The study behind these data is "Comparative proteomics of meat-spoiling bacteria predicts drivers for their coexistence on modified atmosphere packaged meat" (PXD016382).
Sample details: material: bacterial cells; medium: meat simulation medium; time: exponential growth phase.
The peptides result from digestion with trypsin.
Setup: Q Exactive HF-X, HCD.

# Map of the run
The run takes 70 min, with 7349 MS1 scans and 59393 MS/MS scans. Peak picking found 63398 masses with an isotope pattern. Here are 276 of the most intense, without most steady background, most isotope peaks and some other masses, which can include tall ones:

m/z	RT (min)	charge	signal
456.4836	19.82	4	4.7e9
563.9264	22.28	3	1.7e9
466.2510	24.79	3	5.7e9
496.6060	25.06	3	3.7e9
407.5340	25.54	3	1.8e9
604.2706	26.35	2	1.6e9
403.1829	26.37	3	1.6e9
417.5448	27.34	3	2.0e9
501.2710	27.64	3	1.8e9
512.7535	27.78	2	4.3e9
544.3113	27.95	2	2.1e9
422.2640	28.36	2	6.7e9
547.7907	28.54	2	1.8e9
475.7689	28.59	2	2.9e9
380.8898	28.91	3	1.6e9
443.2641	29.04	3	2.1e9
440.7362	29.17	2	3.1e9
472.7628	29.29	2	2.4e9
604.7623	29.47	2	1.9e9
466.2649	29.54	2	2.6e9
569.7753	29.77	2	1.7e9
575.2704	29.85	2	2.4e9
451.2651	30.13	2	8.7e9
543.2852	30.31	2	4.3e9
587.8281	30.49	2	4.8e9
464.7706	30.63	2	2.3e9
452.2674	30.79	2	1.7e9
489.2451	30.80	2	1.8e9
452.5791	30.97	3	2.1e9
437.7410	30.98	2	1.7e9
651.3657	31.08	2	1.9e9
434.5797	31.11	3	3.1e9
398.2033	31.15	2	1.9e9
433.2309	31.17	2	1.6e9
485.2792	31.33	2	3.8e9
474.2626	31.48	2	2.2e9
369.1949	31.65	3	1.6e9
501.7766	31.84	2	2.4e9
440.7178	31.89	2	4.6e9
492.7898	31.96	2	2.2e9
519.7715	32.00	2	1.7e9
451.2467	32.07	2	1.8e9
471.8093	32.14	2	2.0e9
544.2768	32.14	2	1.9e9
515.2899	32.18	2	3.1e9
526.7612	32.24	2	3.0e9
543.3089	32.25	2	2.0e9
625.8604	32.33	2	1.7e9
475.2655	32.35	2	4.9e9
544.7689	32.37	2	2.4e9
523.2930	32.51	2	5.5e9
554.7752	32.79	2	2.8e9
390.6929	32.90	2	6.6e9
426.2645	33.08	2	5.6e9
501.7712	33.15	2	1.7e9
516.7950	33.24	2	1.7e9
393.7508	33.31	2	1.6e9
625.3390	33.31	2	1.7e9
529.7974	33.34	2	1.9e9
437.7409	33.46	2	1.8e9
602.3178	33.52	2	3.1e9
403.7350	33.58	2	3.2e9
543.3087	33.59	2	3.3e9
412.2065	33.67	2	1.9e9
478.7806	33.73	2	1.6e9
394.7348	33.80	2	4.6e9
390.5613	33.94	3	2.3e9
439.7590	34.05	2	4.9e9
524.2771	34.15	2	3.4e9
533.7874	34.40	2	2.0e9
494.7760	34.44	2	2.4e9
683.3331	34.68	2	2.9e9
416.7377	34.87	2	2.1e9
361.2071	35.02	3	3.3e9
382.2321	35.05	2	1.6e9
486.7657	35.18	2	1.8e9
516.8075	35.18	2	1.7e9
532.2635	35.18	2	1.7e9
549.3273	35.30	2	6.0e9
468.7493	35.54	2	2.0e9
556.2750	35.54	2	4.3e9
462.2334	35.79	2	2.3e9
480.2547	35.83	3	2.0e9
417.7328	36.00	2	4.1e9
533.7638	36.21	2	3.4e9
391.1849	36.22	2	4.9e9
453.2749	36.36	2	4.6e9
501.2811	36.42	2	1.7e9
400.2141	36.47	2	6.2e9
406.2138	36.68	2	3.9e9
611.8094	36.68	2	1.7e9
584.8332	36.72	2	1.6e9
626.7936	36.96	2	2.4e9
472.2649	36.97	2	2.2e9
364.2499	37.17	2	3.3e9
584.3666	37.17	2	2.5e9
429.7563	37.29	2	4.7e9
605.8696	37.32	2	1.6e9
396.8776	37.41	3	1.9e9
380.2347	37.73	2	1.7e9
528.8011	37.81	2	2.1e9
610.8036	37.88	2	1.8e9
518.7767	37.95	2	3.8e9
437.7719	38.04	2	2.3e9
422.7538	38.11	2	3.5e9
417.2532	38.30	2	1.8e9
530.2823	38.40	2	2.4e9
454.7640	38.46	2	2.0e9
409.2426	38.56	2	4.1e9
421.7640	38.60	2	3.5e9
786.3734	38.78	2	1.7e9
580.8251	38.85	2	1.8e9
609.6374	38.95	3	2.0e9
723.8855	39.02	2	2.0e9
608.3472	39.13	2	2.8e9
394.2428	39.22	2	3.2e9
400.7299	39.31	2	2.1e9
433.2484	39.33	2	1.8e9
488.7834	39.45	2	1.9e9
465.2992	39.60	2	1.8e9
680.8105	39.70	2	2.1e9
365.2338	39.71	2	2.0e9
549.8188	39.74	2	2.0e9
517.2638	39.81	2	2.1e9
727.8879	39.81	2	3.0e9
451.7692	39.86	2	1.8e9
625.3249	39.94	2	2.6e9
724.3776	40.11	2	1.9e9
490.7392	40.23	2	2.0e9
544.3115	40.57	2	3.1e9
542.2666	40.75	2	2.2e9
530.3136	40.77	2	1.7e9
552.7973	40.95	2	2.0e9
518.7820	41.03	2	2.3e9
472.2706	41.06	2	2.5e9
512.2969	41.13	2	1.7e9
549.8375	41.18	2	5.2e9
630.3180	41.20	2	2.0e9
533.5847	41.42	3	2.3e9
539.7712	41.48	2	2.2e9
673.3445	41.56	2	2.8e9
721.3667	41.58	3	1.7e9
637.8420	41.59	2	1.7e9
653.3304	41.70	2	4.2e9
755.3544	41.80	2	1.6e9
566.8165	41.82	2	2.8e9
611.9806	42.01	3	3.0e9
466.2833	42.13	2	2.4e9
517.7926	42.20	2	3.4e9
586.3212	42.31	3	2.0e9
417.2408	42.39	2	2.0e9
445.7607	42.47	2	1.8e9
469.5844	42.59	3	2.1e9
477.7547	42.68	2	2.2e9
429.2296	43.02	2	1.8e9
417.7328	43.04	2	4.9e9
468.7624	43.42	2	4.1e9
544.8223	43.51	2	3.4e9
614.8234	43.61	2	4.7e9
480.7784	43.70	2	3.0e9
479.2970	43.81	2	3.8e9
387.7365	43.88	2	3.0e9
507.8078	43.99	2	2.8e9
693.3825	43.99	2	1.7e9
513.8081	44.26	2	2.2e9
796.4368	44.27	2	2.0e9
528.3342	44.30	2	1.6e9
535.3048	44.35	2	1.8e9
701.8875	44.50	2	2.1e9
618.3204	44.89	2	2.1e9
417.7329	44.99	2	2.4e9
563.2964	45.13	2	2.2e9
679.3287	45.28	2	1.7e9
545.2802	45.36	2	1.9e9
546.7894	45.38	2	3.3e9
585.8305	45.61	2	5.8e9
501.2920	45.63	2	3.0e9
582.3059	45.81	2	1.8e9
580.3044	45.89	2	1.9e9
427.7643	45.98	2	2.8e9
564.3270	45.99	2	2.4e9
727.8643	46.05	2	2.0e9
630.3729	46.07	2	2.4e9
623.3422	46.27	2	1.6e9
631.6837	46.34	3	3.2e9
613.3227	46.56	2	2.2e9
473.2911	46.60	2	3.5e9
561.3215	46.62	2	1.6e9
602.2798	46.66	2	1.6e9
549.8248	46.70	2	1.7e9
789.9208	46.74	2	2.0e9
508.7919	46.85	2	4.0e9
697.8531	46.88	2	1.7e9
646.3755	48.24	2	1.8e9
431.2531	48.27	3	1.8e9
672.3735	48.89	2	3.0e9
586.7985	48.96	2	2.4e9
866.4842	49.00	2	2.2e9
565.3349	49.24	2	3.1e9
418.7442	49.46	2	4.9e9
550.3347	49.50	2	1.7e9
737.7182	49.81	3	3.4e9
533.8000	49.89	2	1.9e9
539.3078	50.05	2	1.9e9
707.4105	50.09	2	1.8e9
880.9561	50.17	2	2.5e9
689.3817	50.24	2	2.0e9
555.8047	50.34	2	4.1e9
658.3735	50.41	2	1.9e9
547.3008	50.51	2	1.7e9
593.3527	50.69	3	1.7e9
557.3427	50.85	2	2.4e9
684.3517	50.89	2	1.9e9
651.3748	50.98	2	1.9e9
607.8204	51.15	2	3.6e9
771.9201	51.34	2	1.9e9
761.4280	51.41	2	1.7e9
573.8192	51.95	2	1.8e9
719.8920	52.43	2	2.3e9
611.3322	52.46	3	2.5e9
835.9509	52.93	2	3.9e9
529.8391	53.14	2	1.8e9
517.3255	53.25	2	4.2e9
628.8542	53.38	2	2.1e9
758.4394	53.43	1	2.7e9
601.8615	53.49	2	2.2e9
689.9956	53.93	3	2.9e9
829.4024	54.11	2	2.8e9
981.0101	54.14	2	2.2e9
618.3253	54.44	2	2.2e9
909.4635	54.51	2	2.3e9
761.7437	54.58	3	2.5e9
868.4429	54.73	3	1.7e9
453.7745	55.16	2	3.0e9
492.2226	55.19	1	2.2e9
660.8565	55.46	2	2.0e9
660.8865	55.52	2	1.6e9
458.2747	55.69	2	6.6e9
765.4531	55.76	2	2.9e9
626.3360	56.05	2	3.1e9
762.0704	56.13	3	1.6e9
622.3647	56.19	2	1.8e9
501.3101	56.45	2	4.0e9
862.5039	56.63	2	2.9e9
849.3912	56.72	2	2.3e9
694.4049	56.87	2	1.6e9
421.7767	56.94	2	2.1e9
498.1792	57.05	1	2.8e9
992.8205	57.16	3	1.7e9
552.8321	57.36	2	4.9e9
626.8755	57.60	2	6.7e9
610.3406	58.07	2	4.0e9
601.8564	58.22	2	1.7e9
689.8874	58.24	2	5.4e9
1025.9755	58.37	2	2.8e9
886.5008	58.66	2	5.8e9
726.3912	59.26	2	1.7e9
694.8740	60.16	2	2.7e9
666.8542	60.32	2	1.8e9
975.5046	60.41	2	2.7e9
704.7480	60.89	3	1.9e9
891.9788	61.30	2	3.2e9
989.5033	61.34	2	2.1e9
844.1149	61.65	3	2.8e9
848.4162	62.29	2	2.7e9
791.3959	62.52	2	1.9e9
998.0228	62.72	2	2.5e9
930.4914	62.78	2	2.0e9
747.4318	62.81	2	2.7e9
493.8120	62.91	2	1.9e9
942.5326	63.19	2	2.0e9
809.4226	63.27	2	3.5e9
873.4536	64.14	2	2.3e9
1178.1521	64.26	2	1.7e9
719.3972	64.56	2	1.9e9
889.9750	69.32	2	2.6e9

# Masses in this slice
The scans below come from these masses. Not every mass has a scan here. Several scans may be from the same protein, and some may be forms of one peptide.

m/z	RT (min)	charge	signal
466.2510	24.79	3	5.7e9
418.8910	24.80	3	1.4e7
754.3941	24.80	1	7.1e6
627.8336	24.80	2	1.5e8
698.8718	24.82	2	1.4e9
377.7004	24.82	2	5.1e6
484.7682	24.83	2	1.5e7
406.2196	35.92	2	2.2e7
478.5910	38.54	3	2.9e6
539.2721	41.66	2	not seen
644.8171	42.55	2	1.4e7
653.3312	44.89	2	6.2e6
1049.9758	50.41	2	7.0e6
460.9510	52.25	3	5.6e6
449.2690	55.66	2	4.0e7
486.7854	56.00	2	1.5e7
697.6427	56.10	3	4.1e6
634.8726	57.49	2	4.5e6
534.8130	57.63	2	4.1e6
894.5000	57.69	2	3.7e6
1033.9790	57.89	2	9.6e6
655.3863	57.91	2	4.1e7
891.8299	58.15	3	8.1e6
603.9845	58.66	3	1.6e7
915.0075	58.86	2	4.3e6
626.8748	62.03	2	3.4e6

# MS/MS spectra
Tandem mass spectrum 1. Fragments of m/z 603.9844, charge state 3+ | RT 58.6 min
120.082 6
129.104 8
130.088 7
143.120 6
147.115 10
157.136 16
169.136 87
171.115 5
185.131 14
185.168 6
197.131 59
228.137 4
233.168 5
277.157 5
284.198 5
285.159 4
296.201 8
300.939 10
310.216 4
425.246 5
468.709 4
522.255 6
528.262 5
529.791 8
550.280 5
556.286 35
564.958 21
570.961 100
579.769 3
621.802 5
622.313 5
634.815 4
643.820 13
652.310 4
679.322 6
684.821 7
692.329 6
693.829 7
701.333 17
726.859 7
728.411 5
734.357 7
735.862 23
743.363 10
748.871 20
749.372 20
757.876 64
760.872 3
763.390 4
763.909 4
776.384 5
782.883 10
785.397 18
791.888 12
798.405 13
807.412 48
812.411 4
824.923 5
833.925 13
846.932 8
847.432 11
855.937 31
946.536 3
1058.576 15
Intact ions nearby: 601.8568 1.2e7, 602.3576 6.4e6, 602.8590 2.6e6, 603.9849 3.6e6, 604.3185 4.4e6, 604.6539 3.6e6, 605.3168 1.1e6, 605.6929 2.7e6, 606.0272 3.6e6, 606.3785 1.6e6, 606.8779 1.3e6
Candidates, best first:
1. VPVIDGSVTELTATLEK + a calcium ion in place of two protons (+37.947 Da) (site open) (tentative)
From: Glyceraldehyde-3-phosphate dehydrogenase (gap, A0A9Q3XSZ6), if the peptide is right
Peak labels: 147.115: y1, 522.255: y9 2+, 643.820: y12 2+, 701.333: y13 2+, 757.876: y14 2+, 807.412: y15 2+, 855.937: y16 2+, 570.961: y16 3+, 197.131: b2, 296.201: b3, 129.104: y1-H2O, 130.088: y1-NH3, 634.815: y12-H2O 2+, 692.329: y13-H2O 2+, 748.871: y14-H2O 2+, 798.405: y15-H2O 2+, 846.932: y16-H2O 2+, 847.432: y16-NH3 2+, 169.136: a2, 310.216: internal PVI, 425.246: internal PVID, 749.372: y14-H2O 2+ isotope

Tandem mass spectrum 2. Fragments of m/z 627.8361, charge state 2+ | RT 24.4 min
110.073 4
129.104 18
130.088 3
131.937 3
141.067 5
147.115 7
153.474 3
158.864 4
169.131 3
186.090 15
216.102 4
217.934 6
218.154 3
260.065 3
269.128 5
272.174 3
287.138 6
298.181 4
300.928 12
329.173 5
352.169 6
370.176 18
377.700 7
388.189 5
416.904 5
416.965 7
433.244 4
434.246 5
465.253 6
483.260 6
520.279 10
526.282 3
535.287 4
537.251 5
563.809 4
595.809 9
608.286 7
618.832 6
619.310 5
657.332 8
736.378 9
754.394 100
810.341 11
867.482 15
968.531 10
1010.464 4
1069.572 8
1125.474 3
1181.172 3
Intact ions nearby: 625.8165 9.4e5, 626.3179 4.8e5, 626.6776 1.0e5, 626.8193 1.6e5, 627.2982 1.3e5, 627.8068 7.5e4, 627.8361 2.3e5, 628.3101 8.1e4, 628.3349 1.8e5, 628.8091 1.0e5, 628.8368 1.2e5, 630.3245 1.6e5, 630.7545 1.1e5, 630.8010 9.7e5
Candidates, best first:
1. ANTTLPHSSGAAK (firm)
From: Glyceraldehyde-3-phosphate dehydrogenase (gap, A0A9Q3XSZ6)
Peak labels: 147.115: y1, 218.154: y2, 433.244: y5, 520.279: y6, 657.332: y7, 329.173: y7 2+, 754.394: y8, 377.700: y8 2+, 867.482: y9, 434.246: y9 2+, 968.531: y10, 1069.572: y11, 535.287: y11 2+, 186.090: b2, 287.138: b3, 388.189: b4, 129.104: y1-H2O, 130.088: y1-NH3, 736.378: y8-H2O, 526.282: y11-H2O 2+, 269.128: b3-H2O, 370.176: b4-H2O, 483.260: b5-H2O, 618.832: p-H2O 2+, 619.310: p-NH3 2+, 216.102: internal NT, 537.251: internal PHSSGA, 110.073: imm(H)

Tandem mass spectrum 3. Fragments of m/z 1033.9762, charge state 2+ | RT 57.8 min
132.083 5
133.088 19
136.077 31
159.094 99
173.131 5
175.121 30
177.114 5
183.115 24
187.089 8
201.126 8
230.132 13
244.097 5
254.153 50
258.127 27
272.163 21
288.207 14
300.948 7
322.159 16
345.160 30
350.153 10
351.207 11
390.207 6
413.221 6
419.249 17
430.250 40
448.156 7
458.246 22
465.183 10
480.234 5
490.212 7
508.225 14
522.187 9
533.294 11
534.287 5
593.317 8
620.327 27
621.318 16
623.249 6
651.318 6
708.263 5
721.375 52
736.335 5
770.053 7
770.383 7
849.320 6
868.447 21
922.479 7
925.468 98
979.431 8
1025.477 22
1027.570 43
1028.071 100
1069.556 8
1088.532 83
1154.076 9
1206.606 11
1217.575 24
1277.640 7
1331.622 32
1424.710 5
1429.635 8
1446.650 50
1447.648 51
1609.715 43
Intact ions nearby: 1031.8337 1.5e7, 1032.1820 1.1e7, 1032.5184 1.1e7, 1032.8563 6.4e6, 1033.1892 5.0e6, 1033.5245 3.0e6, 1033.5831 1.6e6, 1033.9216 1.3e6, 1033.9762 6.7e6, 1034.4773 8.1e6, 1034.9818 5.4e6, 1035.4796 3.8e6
Candidates, best first:
1. ISAWYDNEYGFTSNMIR (good)
From: Glyceraldehyde-3-phosphate dehydrogenase (gap, A0A9Q3XSZ6)
Peak labels: 175.121: y1, 288.207: y2, 419.249: y3, 533.294: y4, 620.327: y5, 721.375: y6, 868.447: y7, 925.468: y8, 1088.532: y9, 1217.575: y10, 1331.622: y11, 1446.650: y12, 1609.715: y13, 201.126: b2, 272.163: b3, 458.246: b4, 736.335: b6, 979.431: b8, 183.115: b2-H2O, 254.153: b3-H2O, 1429.635: b12-H2O, 173.131: a2, 430.250: a4, 1025.477: p-NH3 2+, 230.132: internal AW-CO, 244.097: internal NE, 258.127: internal AW, 322.159: internal WY-CO, 345.160: internal SAW, 350.153: internal WY, 465.183: internal WYD, 508.225: internal SAWY, 522.187: internal YDNE, 136.077: imm(Y), 159.094: imm(W), 1447.648: y12 isotope

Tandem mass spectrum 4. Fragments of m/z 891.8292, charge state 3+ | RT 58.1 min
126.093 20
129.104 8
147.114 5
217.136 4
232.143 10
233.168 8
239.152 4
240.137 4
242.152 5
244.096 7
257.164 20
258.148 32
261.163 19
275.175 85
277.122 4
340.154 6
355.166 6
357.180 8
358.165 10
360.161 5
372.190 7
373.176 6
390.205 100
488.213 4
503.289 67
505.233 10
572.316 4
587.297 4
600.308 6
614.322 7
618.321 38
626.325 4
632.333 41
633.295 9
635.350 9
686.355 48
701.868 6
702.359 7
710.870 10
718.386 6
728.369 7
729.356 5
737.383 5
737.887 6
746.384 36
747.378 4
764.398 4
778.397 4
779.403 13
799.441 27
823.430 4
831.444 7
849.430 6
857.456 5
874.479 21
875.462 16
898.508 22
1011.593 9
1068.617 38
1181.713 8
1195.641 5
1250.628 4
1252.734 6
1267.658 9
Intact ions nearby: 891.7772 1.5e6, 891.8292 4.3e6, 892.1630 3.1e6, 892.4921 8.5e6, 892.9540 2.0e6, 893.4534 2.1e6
Candidates, best first: unassigned

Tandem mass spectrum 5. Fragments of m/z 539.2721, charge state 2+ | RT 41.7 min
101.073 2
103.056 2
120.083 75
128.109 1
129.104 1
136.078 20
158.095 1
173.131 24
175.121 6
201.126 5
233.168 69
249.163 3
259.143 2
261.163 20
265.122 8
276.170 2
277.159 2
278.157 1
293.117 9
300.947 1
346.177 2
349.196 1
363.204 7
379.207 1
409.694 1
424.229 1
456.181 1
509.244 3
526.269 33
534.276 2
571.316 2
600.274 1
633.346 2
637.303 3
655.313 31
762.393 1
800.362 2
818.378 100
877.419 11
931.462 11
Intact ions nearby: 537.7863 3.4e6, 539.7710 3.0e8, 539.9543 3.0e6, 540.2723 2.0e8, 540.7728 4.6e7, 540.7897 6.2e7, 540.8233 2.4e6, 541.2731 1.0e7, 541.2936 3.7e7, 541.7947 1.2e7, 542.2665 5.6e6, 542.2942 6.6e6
Candidates, best first:
1. TVDEVNAAMK (good)
From: Glyceraldehyde-3-phosphate dehydrogenase (gap, A0A9Q3XSZ6)
Peak labels: 278.157: y2, 349.196: y3, 534.276: y5, 633.346: y6, 762.393: y7, 877.419: y8, 201.126: b2, 129.104: y1-H2O, 173.131: a2

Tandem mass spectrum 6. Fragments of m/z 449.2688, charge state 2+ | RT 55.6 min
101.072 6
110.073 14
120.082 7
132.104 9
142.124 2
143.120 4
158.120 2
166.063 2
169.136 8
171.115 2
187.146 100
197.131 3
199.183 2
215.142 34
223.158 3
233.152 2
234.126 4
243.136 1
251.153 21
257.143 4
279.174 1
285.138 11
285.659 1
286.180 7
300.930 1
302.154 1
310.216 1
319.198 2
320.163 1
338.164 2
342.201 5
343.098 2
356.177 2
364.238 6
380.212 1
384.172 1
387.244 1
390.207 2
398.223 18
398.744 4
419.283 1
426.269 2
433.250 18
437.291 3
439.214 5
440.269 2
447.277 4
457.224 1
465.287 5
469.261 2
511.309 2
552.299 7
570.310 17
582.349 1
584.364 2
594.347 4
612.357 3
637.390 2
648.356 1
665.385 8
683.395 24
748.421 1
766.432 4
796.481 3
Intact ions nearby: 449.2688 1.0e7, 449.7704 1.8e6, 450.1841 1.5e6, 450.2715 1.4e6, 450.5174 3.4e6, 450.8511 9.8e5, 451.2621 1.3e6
Candidates, best first: not identified

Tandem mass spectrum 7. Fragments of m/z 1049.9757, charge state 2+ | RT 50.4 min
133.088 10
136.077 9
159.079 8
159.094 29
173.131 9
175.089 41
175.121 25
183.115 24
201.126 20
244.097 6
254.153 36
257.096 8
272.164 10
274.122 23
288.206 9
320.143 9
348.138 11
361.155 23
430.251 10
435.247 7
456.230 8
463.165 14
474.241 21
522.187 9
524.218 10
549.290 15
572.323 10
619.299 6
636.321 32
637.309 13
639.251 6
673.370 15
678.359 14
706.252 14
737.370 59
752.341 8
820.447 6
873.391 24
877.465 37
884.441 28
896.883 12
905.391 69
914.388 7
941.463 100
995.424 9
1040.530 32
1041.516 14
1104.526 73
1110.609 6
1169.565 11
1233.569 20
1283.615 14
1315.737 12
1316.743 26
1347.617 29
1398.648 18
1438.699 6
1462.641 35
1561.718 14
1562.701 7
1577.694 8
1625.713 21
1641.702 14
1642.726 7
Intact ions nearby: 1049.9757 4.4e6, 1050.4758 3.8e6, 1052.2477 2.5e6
Compared with scan 3, this peptide measures about 32.00 Da heavier. The peaks in common include scan 3's b2, b3, y1 and y2.
Candidates, best first:
1. ISAW(ox)YDNEYGFTSNM(ox)IR (good)
From: Glyceraldehyde-3-phosphate dehydrogenase (gap, A0A9Q3XSZ6)
Peak labels: 175.121: y1, 288.206: y2, 435.247: y3, 549.290: y4, 636.321: y5, 737.370: y6, 884.441: y7, 941.463: y8, 1104.526: y9, 1233.569: y10, 1347.617: y11, 1462.641: y12, 1625.713: y13, 201.126: b2, 272.164: b3, 474.241: b4, 637.309: b5, 752.341: b6, 995.424: b8, 572.323: y5-CH4SO, 673.370: y6-CH4SO, 820.447: y7-CH4SO, 877.465: y8-CH4SO, 1040.530: y9-CH4SO, 1283.615: y11-CH4SO, 1398.648: y12-CH4SO, 1561.718: y13-CH4SO, 905.391: y14-H2O 2+, 183.115: b2-H2O, 254.153: b3-H2O, 456.230: b4-H2O, 619.299: b5-H2O, 173.131: a2, 159.079: internal SA, 244.097: internal NE, 274.122: internal AW(ox), 361.155: internal SAW(ox), 522.187: internal YDNE, 524.218: internal SAW(ox)Y, 136.077: imm(Y), 159.094: imm(W)

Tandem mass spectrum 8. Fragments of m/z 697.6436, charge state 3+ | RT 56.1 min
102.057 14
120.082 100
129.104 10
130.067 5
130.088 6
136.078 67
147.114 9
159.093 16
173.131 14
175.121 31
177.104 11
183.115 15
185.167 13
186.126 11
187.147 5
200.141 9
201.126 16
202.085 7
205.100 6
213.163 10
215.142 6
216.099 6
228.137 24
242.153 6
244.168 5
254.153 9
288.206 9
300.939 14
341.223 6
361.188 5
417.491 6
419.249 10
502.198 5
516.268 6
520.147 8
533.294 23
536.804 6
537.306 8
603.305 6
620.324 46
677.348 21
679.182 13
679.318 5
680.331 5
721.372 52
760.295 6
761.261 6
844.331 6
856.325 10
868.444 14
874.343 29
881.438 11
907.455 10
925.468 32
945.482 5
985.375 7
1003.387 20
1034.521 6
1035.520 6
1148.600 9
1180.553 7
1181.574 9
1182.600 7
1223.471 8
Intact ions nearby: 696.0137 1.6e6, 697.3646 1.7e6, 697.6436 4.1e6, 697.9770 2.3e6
Relative to scan 3, the neutral mass is about 23.97 Da heavier. Recurring here: that scan's y1, y2, y3, y4, y5, y6, y7 and y8. Moved by the same mass: that scan's b6 to 760.295, b8 to 1003.387.
Candidates, best first:
1. ISAWYDNEYGFTSNMIR, carrying an aluminium ion in place of three protons (+23.958 Da) at an undetermined site (good)
From: Glyceraldehyde-3-phosphate dehydrogenase (gap, A0A9Q3XSZ6)
Peak labels: 175.121: y1, 288.206: y2, 419.249: y3, 533.294: y4, 620.324: y5, 721.372: y6, 361.188: y6 2+, 868.444: y7, 925.468: y8, 201.126: b2, 760.295: b6, 874.343: b7, 1003.387: b8, 1223.471: b10, 516.268: y4-NH3, 907.455: y8-H2O, 183.115: b2-H2O, 254.153: b3-H2O, 603.305: b5-H2O, 856.325: b7-H2O, 985.375: b8-H2O, 173.131: a2, 244.168: a3, 177.104: internal GF-CO, 202.085: internal SN, 205.100: internal GF, 102.057: imm(E), 120.082: imm(F), 136.078: imm(Y), 159.093: imm(W)

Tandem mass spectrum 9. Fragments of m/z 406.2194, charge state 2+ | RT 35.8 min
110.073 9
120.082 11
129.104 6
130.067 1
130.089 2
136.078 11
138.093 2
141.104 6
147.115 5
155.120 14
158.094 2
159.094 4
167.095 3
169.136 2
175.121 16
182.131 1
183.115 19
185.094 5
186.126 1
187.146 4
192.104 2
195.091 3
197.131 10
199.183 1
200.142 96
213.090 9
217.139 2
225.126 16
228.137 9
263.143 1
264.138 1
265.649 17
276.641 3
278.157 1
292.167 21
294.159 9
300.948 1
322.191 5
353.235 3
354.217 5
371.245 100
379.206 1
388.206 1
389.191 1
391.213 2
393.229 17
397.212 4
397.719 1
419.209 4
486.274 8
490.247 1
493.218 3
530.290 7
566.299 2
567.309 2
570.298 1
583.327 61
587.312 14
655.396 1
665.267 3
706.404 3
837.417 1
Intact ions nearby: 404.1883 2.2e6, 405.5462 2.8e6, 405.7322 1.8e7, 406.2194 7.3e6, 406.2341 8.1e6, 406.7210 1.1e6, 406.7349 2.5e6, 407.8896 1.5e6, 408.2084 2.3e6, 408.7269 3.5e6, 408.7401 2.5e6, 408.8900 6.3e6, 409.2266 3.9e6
Candidates, best first:
1. LQ(-nh3)GHAFR (fair)
From: Glyceraldehyde-3-phosphate dehydrogenase (gap, A0A9Q3XSZ6), if the peptide is right
Peak labels: 175.121: y1, 322.191: y2, 393.229: y3, 530.290: y4, 265.649: y4 2+, 587.312: y5, 294.159: y5 2+, 225.126: b2, 419.209: b4, 490.247: b5, 158.094: y1-NH3, 264.138: b3-H2O, 197.131: a2, 391.213: a4, 397.212: p-H2O 2+, 110.073: imm(H), 120.082: imm(F)

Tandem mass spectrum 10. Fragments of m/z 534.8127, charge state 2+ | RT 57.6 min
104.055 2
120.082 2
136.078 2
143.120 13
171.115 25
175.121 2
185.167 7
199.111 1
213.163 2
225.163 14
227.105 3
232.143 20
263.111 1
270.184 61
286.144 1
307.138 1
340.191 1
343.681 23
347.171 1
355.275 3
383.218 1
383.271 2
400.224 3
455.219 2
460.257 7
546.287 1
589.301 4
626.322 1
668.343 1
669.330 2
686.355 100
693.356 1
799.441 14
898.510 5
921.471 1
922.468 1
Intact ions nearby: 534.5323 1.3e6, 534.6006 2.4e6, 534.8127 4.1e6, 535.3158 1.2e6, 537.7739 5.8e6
Candidates, best first:
1. GLVIPELDGR (firm)
From: Glyceraldehyde-3-phosphate dehydrogenase (gap, A0A9Q3XSZ6)
Peak labels: 175.121: y1, 232.143: y2, 347.171: y3, 460.257: y4, 589.301: y5, 686.355: y6, 343.681: y6 2+, 799.441: y7, 400.224: y7 2+, 898.510: y8, 171.115: b2, 270.184: b3, 383.271: b4, 668.343: y6-H2O, 669.330: y6-NH3, 143.120: a2, 355.275: a4, 185.167: internal LV-CO, 199.111: internal PE-CO, 213.163: internal LV, 227.105: internal PE, 286.144: internal LDG, 340.191: internal IPE, 455.219: internal PELD

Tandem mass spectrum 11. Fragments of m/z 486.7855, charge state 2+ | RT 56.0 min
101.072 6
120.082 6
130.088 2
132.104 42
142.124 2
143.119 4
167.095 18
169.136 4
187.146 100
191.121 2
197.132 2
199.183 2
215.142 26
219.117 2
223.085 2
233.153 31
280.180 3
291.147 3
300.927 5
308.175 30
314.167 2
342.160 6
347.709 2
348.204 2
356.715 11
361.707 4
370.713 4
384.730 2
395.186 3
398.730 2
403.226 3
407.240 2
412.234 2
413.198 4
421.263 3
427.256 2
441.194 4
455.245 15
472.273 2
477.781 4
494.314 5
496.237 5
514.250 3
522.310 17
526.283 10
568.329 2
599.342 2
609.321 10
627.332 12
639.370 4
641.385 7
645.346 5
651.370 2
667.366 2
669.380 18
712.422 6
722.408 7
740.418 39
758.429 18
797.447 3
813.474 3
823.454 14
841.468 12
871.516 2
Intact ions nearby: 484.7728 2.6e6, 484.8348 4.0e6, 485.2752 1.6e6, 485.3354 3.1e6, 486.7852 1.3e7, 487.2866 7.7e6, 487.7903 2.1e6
Candidates, best first:
1. TLLH(cam)FATL (good)
From: Glyceraldehyde-3-phosphate dehydrogenase (gap, A0A9Q3XSZ6)
Peak labels: 132.104: y1, 233.153: y2, 645.346: y5, 758.429: y6, 871.516: y7, 215.142: b2, 522.310: b4, 669.380: b5, 740.418: b6, 370.713: b6 2+, 841.468: b7, 627.332: y5-H2O, 314.167: y5-H2O 2+, 427.256: y7-H2O 2+, 197.132: b2-H2O, 651.370: b5-H2O, 722.408: b6-H2O, 361.707: b6-H2O 2+, 823.454: b7-H2O, 412.234: b7-H2O 2+, 187.146: a2, 494.314: a4, 641.385: a5, 712.422: a6, 813.474: a7, 477.781: p-H2O 2+, 191.121: internal FA-CO, 219.117: internal FA, 280.180: internal LH(cam)-CO, 308.175: internal LH(cam), 342.160: internal H(cam)F, 413.198: internal H(cam)FA, 421.263: internal LLH(cam), 455.245: internal LH(cam)F, 514.250: internal H(cam)FAT, 526.283: internal LH(cam)FA, 568.329: internal LLH(cam)F, 120.082: imm(F)

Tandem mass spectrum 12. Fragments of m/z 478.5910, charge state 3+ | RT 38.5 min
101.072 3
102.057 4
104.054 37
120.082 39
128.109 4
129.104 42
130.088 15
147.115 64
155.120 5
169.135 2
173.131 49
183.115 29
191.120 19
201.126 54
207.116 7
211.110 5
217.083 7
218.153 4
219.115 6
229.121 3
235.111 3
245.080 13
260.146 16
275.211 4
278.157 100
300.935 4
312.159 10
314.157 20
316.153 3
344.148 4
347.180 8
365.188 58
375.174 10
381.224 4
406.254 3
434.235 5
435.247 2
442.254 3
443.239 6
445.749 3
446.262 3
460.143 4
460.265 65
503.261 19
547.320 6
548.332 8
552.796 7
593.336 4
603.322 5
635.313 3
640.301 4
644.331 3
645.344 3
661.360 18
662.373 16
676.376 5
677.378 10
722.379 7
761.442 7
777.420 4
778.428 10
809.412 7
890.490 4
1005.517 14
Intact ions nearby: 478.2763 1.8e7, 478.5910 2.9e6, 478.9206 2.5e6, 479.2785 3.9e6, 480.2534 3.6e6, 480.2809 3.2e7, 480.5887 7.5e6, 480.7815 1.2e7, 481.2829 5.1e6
Candidates, best first:
1. EVTVDEVNAAMKK (good)
From: Glyceraldehyde-3-phosphate dehydrogenase (gap, A0A9Q3XSZ6)
Peak labels: 147.115: y1, 275.211: y2, 406.254: y3, 548.332: y5, 662.373: y6, 761.442: y7, 381.224: y7 2+, 890.490: y8, 445.749: y8 2+, 1005.517: y9, 503.261: y9 2+, 552.796: y10 2+, 603.322: y11 2+, 229.121: b2, 644.331: b12 2+, 129.104: y1-H2O, 130.088: y1-NH3, 460.265: y4-NH3, 645.344: y6-NH3, 211.110: b2-H2O, 312.159: b3-H2O, 635.313: b12-H2O 2+, 102.057: a1, 201.126: a2, 316.153: internal TVD, 344.148: internal VDE, 104.054: imm(M)

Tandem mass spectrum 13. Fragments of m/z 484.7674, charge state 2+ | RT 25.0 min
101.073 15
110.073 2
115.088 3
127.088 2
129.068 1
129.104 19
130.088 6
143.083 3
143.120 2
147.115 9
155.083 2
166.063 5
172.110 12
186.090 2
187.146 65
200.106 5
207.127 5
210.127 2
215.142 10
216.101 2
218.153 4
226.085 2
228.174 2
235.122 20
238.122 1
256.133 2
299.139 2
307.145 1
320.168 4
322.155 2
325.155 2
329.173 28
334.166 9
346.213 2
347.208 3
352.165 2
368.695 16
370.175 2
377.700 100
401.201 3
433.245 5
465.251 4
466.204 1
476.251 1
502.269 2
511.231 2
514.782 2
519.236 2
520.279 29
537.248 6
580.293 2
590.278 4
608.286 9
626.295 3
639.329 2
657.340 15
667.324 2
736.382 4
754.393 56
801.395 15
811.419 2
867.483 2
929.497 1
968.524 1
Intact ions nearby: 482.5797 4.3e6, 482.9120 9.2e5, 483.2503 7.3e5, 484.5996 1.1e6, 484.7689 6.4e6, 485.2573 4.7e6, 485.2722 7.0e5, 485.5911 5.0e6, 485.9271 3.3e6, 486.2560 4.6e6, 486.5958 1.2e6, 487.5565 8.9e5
Relative to scan 2, the neutral mass is about 286.14 Da lighter. The two peak together, so the shorter may have broken off the longer in the ion source. Recurring here: that scan's y2, y5, y6, y7, y7 2+, y8, y8 2+ and y9.
Candidates, best first:
1. TLPHSSGAAK (firm)
From: Glyceraldehyde-3-phosphate dehydrogenase (gap, A0A9Q3XSZ6)
Peak labels: 147.115: y1, 218.153: y2, 346.213: y4, 433.245: y5, 520.279: y6, 657.340: y7, 329.173: y7 2+, 754.393: y8, 377.700: y8 2+, 867.483: y9, 215.142: b2, 129.104: y1-H2O, 130.088: y1-NH3, 502.269: y6-H2O, 639.329: y7-H2O, 320.168: y7-H2O 2+, 736.382: y8-H2O, 368.695: y8-H2O 2+, 187.146: a2, 476.251: p-NH3 2+, 968.524: p, 101.073: internal GA-CO, 115.088: internal AA-CO, 129.068: internal GA, 143.083: internal AA, 200.106: internal GAA, 207.127: internal PH-CO, 216.101: internal SGA, 235.122: internal PH, 322.155: internal PHS, 537.248: internal PHSSGA, 110.073: imm(H)

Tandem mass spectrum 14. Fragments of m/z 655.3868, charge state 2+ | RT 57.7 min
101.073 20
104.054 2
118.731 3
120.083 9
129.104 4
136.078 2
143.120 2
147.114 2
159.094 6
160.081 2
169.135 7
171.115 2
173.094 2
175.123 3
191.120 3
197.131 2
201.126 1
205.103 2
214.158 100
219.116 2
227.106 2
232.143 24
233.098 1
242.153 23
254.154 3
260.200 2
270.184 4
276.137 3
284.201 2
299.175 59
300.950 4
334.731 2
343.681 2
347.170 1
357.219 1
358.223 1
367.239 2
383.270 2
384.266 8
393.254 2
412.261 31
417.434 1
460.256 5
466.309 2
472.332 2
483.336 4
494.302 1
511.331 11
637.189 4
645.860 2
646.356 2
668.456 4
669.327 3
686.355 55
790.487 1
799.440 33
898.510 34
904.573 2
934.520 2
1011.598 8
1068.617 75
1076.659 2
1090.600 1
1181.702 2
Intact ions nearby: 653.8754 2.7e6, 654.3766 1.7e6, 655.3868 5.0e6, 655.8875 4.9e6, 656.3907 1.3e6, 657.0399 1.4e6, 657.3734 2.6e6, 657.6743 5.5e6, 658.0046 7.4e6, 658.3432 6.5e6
Compared with scan 10, this peptide measures about 241.15 Da heavier. Recurring here: that scan's y1, y2, y3, y4, y6, y6 2+, y7 and y8. Moved by the same mass: scan 10's b2 to 412.261 (b4 here), b3 to 511.331 (b5 here).
Candidates, best first:
1. (cam)-AIGLVIPELDGR (good)
From: Glyceraldehyde-3-phosphate dehydrogenase (gap, A0A9Q3XSZ6)
Peak labels: 175.123: y1, 232.143: y2, 347.170: y3, 460.256: y4, 686.355: y6, 343.681: y6 2+, 799.440: y7, 898.510: y8, 1011.598: y9, 1068.617: y10, 1181.702: y11, 242.153: b2, 299.175: b3, 412.261: b4, 511.331: b5, 669.327: y6-NH3, 101.073: a1, 214.158: a2, 384.266: a4, 483.336: a5, 143.120: internal IG-CO, 171.115: internal IG, 227.106: internal PE, 270.184: internal GLV, 284.201: internal IGL, 383.270: internal IGLV

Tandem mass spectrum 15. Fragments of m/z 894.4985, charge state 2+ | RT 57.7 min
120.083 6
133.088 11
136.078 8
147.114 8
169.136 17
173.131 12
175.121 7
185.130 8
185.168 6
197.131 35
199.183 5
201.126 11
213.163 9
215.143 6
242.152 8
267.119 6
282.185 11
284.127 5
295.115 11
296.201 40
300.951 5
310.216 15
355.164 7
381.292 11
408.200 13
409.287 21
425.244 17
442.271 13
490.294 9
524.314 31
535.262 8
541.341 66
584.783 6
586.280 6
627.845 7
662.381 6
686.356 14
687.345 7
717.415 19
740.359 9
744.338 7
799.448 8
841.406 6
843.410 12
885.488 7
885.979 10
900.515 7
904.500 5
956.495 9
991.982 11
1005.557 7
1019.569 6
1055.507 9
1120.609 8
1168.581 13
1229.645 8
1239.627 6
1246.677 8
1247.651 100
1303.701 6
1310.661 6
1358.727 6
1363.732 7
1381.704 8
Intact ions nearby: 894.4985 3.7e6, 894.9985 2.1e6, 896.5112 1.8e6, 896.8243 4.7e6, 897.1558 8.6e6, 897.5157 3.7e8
Candidates, best first: unassigned

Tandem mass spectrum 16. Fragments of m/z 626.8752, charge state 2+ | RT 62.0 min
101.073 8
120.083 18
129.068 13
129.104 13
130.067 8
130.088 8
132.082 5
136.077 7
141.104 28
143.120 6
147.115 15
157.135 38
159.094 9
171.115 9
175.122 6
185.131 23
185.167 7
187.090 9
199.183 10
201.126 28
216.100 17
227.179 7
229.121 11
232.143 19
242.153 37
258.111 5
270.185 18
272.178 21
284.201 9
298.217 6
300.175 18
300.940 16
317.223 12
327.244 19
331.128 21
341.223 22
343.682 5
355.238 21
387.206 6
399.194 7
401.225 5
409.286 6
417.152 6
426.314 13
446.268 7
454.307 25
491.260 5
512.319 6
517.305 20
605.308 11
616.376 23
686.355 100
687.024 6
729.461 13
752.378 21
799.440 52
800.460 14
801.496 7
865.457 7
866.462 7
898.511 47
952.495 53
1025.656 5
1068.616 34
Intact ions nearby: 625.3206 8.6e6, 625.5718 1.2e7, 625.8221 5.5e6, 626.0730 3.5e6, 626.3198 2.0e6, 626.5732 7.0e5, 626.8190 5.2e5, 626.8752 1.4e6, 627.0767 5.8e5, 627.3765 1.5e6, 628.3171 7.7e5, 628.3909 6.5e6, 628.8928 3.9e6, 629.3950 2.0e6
Relative to scan 14, the neutral mass is about 57.02 Da lighter. Shared peaks include that scan's y1, y2, y6, y6 2+, y7, y8 and y10. Moved by the same mass: that scan's b2 to 185.131, b3 to 242.153, b4 to 355.238, b5 to 454.307.
Candidates, best first:
1. AIGLVIPELDGR (firm)
From: Glyceraldehyde-3-phosphate dehydrogenase (gap, A0A9Q3XSZ6)
Peak labels: 175.122: y1, 232.143: y2, 686.355: y6, 343.682: y6 2+, 799.440: y7, 898.511: y8, 1068.616: y10, 185.131: b2, 242.153: b3, 355.238: b4, 454.307: b5, 157.135: a2, 327.244: a4, 426.314: a5, 270.185: internal GLV, 284.201: internal IGL
Probably co-isolated: LWSLFNTTNR, charge 2, m/z 626.34; its peaks: 300.175: b2, 387.206: b3, 491.260: y4, 605.308: y5, 752.378: y6, 865.457: y7, 952.495: y8

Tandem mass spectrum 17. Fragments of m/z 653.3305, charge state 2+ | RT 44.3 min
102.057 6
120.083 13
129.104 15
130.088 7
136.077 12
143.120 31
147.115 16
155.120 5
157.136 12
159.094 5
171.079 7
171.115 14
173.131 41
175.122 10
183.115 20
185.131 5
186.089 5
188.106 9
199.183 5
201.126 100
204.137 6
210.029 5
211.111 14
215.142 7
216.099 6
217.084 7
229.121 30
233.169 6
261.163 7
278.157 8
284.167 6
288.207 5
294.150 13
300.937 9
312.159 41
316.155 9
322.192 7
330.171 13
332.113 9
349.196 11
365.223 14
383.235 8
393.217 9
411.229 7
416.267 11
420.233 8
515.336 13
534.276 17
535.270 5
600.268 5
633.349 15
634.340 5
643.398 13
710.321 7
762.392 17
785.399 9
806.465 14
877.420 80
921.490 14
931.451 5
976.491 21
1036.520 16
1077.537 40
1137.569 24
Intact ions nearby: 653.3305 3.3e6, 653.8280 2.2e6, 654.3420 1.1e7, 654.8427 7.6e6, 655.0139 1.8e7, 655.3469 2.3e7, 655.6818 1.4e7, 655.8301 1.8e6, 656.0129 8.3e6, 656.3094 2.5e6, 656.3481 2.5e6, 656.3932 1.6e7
Relative to scan 12, the neutral mass is about 128.10 Da lighter. The peaks in common include scan 12's b2 and y1. Moved by the same mass: that scan's y3 to 278.157 (y2 here), y5 to 420.233 (y4 here), y6 to 534.276 (y5 here), y7 to 633.349 (y6 here), y8 to 762.392 (y7 here).
Candidates, best first:
1. EVTVDEVNAAMK (firm)
From: Glyceraldehyde-3-phosphate dehydrogenase (gap, A0A9Q3XSZ6)
Peak labels: 147.115: y1, 278.157: y2, 349.196: y3, 420.233: y4, 534.276: y5, 633.349: y6, 762.392: y7, 877.420: y8, 976.491: y9, 1077.537: y10, 229.121: b2, 330.171: b3, 129.104: y1-H2O, 130.088: y1-NH3, 211.111: b2-H2O, 312.159: b3-H2O, 411.229: b4-H2O, 102.057: a1, 201.126: a2, 186.089: internal NA, 316.155: internal TVD

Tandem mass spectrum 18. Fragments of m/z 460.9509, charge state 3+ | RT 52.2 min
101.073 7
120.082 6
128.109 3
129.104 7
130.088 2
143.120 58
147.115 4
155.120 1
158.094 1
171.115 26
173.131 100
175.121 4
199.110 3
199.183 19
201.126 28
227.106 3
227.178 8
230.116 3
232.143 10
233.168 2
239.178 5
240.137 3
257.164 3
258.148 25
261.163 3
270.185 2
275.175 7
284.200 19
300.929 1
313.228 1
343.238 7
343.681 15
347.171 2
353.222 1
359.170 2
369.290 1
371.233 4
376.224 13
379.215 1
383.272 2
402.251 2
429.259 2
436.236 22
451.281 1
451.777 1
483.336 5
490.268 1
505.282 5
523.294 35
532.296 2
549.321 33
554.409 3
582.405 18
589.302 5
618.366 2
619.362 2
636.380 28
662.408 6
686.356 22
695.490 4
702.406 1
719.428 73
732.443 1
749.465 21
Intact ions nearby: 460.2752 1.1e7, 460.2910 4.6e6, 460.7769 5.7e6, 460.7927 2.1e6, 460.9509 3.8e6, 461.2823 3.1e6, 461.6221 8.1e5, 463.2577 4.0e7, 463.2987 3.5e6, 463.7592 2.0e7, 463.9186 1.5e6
Relative to scan 16, this peptide measures about 128.10 Da heavier. Shared peaks include scan 16's y1, y2, y6 and y6 2+. Moved by the same mass: scan 16's b2 to 313.228 (b3 here), b4 to 483.336 (b5 here), b5 to 582.405 (b6 here).
Candidates, best first:
1. KAIGLVIPELDGR (good)
From: Glyceraldehyde-3-phosphate dehydrogenase (gap, A0A9Q3XSZ6)
Peak labels: 175.121: y1, 232.143: y2, 347.171: y3, 589.302: y5, 686.356: y6, 343.681: y6 2+, 313.228: b3, 483.336: b5, 582.405: b6, 695.490: b7, 158.094: y1-NH3, 618.366: y12-NH3 2+, 353.222: b4-NH3, 233.168: b5-H2O 2+, 554.409: a6

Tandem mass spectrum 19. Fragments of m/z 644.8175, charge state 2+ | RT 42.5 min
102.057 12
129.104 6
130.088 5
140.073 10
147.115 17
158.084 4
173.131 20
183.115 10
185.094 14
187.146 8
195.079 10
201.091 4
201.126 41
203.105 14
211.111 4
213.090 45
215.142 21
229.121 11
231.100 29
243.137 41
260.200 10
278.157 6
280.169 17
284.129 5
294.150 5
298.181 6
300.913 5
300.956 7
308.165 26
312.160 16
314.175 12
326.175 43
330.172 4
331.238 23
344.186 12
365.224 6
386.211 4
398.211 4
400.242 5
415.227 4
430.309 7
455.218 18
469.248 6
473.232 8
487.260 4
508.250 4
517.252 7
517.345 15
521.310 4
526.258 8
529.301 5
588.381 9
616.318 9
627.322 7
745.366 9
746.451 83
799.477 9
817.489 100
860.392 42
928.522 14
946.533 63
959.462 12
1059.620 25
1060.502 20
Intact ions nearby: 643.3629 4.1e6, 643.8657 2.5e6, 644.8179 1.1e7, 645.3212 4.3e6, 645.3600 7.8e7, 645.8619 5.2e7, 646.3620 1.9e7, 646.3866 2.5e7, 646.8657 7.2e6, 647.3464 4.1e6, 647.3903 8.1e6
Compared with scan 17, the neutral mass is about 17.03 Da lighter. Shared peaks include that scan's b2, b3, y1 and y2. Moved by the same mass: scan 17's y5 to 517.252, y6 to 616.318, y7 to 745.366, y8 to 860.392, y9 to 959.462.
Candidates, best first:
1. EVTVDEVN(-nh3)AAMK (fair)
From: Glyceraldehyde-3-phosphate dehydrogenase (gap, A0A9Q3XSZ6), if the peptide is right
Peak labels: 147.115: y1, 278.157: y2, 517.252: y5, 616.318: y6, 745.366: y7, 860.392: y8, 959.462: y9, 1060.502: y10, 229.121: b2, 330.172: b3, 129.104: y1-H2O, 130.088: y1-NH3, 211.111: b2-H2O, 312.160: b3-H2O, 526.258: b5-H2O, 102.057: a1, 201.126: a2, 415.227: internal VTVD

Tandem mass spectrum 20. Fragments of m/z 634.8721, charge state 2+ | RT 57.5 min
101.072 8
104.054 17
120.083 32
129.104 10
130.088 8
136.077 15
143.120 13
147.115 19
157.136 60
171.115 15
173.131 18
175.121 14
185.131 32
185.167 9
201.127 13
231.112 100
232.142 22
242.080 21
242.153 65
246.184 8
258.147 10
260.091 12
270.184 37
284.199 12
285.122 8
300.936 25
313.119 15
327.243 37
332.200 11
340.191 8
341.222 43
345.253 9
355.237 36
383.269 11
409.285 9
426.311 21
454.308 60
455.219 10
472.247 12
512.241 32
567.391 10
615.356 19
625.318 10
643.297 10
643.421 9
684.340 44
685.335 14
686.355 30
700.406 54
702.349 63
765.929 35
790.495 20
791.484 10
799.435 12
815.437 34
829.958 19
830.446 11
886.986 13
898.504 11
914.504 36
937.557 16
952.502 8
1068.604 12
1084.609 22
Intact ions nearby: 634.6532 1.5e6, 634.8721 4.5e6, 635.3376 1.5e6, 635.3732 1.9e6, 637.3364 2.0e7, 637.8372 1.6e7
Compared with scan 16, this peptide measures about 15.99 Da heavier. Recurring here: scan 16's b2, b3, b4, b5, y1 and y2. Shifted by that mass: that scan's y6 to 702.349, y7 to 815.437, y8 to 914.504, y10 to 1084.609.
Candidates, best first:
1. AIGLVIP(ox)ELDGR (fair)
From: Glyceraldehyde-3-phosphate dehydrogenase (gap, A0A9Q3XSZ6), if the peptide is right
Peak labels: 175.121: y1, 232.142: y2, 702.349: y6, 815.437: y7, 914.504: y8, 1084.609: y10, 185.131: b2, 242.153: b3, 355.237: b4, 454.308: b5, 567.391: b6, 684.340: y6-H2O, 157.136: a2, 327.243: a4, 426.311: a5, 270.184: internal GLV, 284.199: internal IGL, 383.269: internal IGLV

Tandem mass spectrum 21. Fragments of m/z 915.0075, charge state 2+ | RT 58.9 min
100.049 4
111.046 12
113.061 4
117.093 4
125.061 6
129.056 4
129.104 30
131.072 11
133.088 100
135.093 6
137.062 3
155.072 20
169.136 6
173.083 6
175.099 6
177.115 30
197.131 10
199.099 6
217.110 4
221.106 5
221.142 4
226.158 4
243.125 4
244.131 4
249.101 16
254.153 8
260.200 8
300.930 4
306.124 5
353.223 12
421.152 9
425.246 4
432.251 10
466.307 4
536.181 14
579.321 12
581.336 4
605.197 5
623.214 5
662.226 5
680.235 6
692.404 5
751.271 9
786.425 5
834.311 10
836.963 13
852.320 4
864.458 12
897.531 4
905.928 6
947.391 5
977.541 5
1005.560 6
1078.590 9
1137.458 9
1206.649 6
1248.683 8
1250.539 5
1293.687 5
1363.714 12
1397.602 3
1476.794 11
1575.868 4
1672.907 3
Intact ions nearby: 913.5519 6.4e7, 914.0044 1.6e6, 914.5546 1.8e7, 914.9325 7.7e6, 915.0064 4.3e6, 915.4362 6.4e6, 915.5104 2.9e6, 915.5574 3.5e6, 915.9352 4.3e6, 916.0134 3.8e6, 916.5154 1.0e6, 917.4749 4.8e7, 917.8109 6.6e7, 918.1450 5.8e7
Candidates, best first:
1. (cam)-VPVIDGSVTELTATLEK (tentative)
From: Glyceraldehyde-3-phosphate dehydrogenase (gap, A0A9Q3XSZ6), if the peptide is right
Peak labels: 1005.560: y9, 1248.683: y12, 1363.714: y13, 1476.794: y14, 1575.868: y15, 1672.907: y16, 836.963: y16 2+, 254.153: b2, 353.223: b3, 466.307: b4, 581.336: b5, 129.104: a1, 226.158: a2, 244.131: internal GSV, 425.246: internal PVID

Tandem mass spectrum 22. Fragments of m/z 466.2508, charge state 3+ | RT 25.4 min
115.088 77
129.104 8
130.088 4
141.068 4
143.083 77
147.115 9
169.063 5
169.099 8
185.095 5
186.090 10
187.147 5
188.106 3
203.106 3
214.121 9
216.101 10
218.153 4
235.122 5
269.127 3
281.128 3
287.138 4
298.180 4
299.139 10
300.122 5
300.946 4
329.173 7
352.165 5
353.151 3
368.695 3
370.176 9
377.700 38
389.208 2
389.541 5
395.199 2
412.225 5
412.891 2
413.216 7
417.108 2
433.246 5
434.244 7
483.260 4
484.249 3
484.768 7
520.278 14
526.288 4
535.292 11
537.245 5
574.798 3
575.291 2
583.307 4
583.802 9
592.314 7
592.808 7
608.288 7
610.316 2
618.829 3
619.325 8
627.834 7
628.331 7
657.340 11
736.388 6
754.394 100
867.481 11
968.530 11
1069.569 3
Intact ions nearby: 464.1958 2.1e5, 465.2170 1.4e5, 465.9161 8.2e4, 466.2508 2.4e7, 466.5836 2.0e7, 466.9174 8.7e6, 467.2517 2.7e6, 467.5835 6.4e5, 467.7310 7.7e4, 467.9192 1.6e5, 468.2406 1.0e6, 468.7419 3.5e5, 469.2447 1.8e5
Compared with scan 2, this peptide measures about 142.07 Da heavier. The two peak together, so the shorter may have broken off the longer in the ion source. Recurring here: that scan's y7 2+, y8, y8 2+, y9, y9 2+, y10, y11 and y11 2+.
Candidates, best first:
1. AAANTTLPHSSGAAK (firm)
From: Glyceraldehyde-3-phosphate dehydrogenase (gap, A0A9Q3XSZ6)
Peak labels: 147.115: y1, 218.153: y2, 433.246: y5, 520.278: y6, 657.340: y7, 329.173: y7 2+, 754.394: y8, 377.700: y8 2+, 867.481: y9, 434.244: y9 2+, 968.530: y10, 484.768: y10 2+, 1069.569: y11, 535.292: y11 2+, 592.314: y12 2+, 627.834: y13 2+, 143.083: b2, 214.121: b3, 129.104: y1-H2O, 130.088: y1-NH3, 736.388: y8-H2O, 368.695: y8-H2O 2+, 526.288: y11-H2O 2+, 583.307: y12-H2O 2+, 583.802: y12-NH3 2+, 618.829: y13-H2O 2+, 619.325: y13-NH3 2+, 115.088: a2, 185.095: internal TT-H2O, 186.090: internal AN, 188.106: internal NT-CO, 203.106: internal TT, 216.101: internal NT, 235.122: internal PH, 269.127: internal ANT-H2O, 287.138: internal ANT, 537.245: internal PHSSGA, 628.331: y13 2+ isotope

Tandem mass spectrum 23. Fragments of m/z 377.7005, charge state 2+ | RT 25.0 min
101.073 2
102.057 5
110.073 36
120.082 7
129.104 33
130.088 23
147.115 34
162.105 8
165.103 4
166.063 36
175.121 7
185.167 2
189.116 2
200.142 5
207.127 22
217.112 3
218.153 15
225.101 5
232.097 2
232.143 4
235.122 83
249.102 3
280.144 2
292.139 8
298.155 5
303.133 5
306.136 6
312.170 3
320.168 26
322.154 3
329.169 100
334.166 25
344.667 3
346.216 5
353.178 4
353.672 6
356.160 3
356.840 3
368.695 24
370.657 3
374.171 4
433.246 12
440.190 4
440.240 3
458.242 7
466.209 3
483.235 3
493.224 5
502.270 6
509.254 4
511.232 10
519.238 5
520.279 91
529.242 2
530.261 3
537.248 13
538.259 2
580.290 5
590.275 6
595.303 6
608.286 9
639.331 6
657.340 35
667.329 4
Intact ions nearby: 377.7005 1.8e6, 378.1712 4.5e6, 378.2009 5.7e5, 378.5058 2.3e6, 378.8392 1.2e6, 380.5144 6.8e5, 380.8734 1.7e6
Against scan 13, the neutral mass is about 214.13 Da lighter. The two peak together, so the shorter may have broken off the longer in the ion source. Recurring here: that scan's y1, y2, y4, y5, y6 and y7.
Candidates, best first:
1. PHSSGAAK (firm)
From: Glyceraldehyde-3-phosphate dehydrogenase (gap, A0A9Q3XSZ6)
Peak labels: 147.115: y1, 218.153: y2, 346.216: y4, 433.246: y5, 520.279: y6, 657.340: y7, 235.122: b2, 322.154: b3, 466.209: b5, 537.248: b6, 608.286: b7, 129.104: y1-H2O, 130.088: y1-NH3, 200.142: y2-H2O, 502.270: y6-H2O, 639.331: y7-H2O, 320.168: y7-H2O 2+, 217.112: b2-H2O, 519.238: b6-H2O, 590.275: b7-H2O, 207.127: a2, 509.254: a6, 580.290: a7, 368.695: p-H2O 2+, 225.101: internal HS, 232.097: internal SSG, 303.133: internal SSGA, 110.073: imm(H)

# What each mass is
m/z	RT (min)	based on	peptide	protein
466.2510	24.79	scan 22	AAANTTLPHSSGAAK	gap
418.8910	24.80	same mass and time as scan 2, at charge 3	ANTTLPHSSGAAK	gap
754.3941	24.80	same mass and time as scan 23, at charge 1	PHSSGAAK	gap
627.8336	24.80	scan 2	ANTTLPHSSGAAK	gap
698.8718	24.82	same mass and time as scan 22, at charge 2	AAANTTLPHSSGAAK	gap
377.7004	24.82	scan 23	PHSSGAAK	gap
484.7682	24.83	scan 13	TLPHSSGAAK	gap
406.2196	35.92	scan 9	LQ(-nh3)GHAFR (uncertain)	gap, if the peptide is right
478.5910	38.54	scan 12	EVTVDEVNAAMKK	gap
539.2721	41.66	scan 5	TVDEVNAAMK	gap
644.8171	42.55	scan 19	EVTVDEVN(-nh3)AAMK (uncertain)	gap, if the peptide is right
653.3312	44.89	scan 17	EVTVDEVNAAMK	gap
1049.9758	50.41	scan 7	ISAW(ox)YDNEYGFTSNM(ox)IR	gap
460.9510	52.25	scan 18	KAIGLVIPELDGR	gap
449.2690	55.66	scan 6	no label	-
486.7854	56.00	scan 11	TLLH(cam)FATL	gap
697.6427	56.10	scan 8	ISAWYDNEYGFTSNMIR with an aluminium ion in place of three protons (+23.958 Da) (unlocalised)	gap
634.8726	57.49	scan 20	AIGLVIP(ox)ELDGR (uncertain)	gap, if the peptide is right
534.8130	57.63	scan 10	GLVIPELDGR	gap
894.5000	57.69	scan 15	no label	-
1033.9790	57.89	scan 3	ISAWYDNEYGFTSNMIR	gap
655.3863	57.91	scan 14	(cam)-AIGLVIPELDGR	gap
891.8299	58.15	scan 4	no label	-
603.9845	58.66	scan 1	VPVIDGSVTELTATLEK + a calcium ion in place of two protons (+37.947 Da) (site open) (only a guess)	gap, if the peptide is right
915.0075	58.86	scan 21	(cam)-VPVIDGSVTELTATLEK (only a guess)	gap, if the peptide is right
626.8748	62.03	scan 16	AIGLVIPELDGR	gap

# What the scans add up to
- Scans 2, 3, 5, 7, 8, 10, 11, 12, 13, 14, 16, 17, 18, 22 and 23: 12 peptides of Glyceraldehyde-3-phosphate dehydrogenase (gap, A0A9Q3XSZ6). These scans cover residues 206-232, 257-269 and 314-338 of its 338 residues. Scans 1, 9, 19, 20 and 21 may belong here too.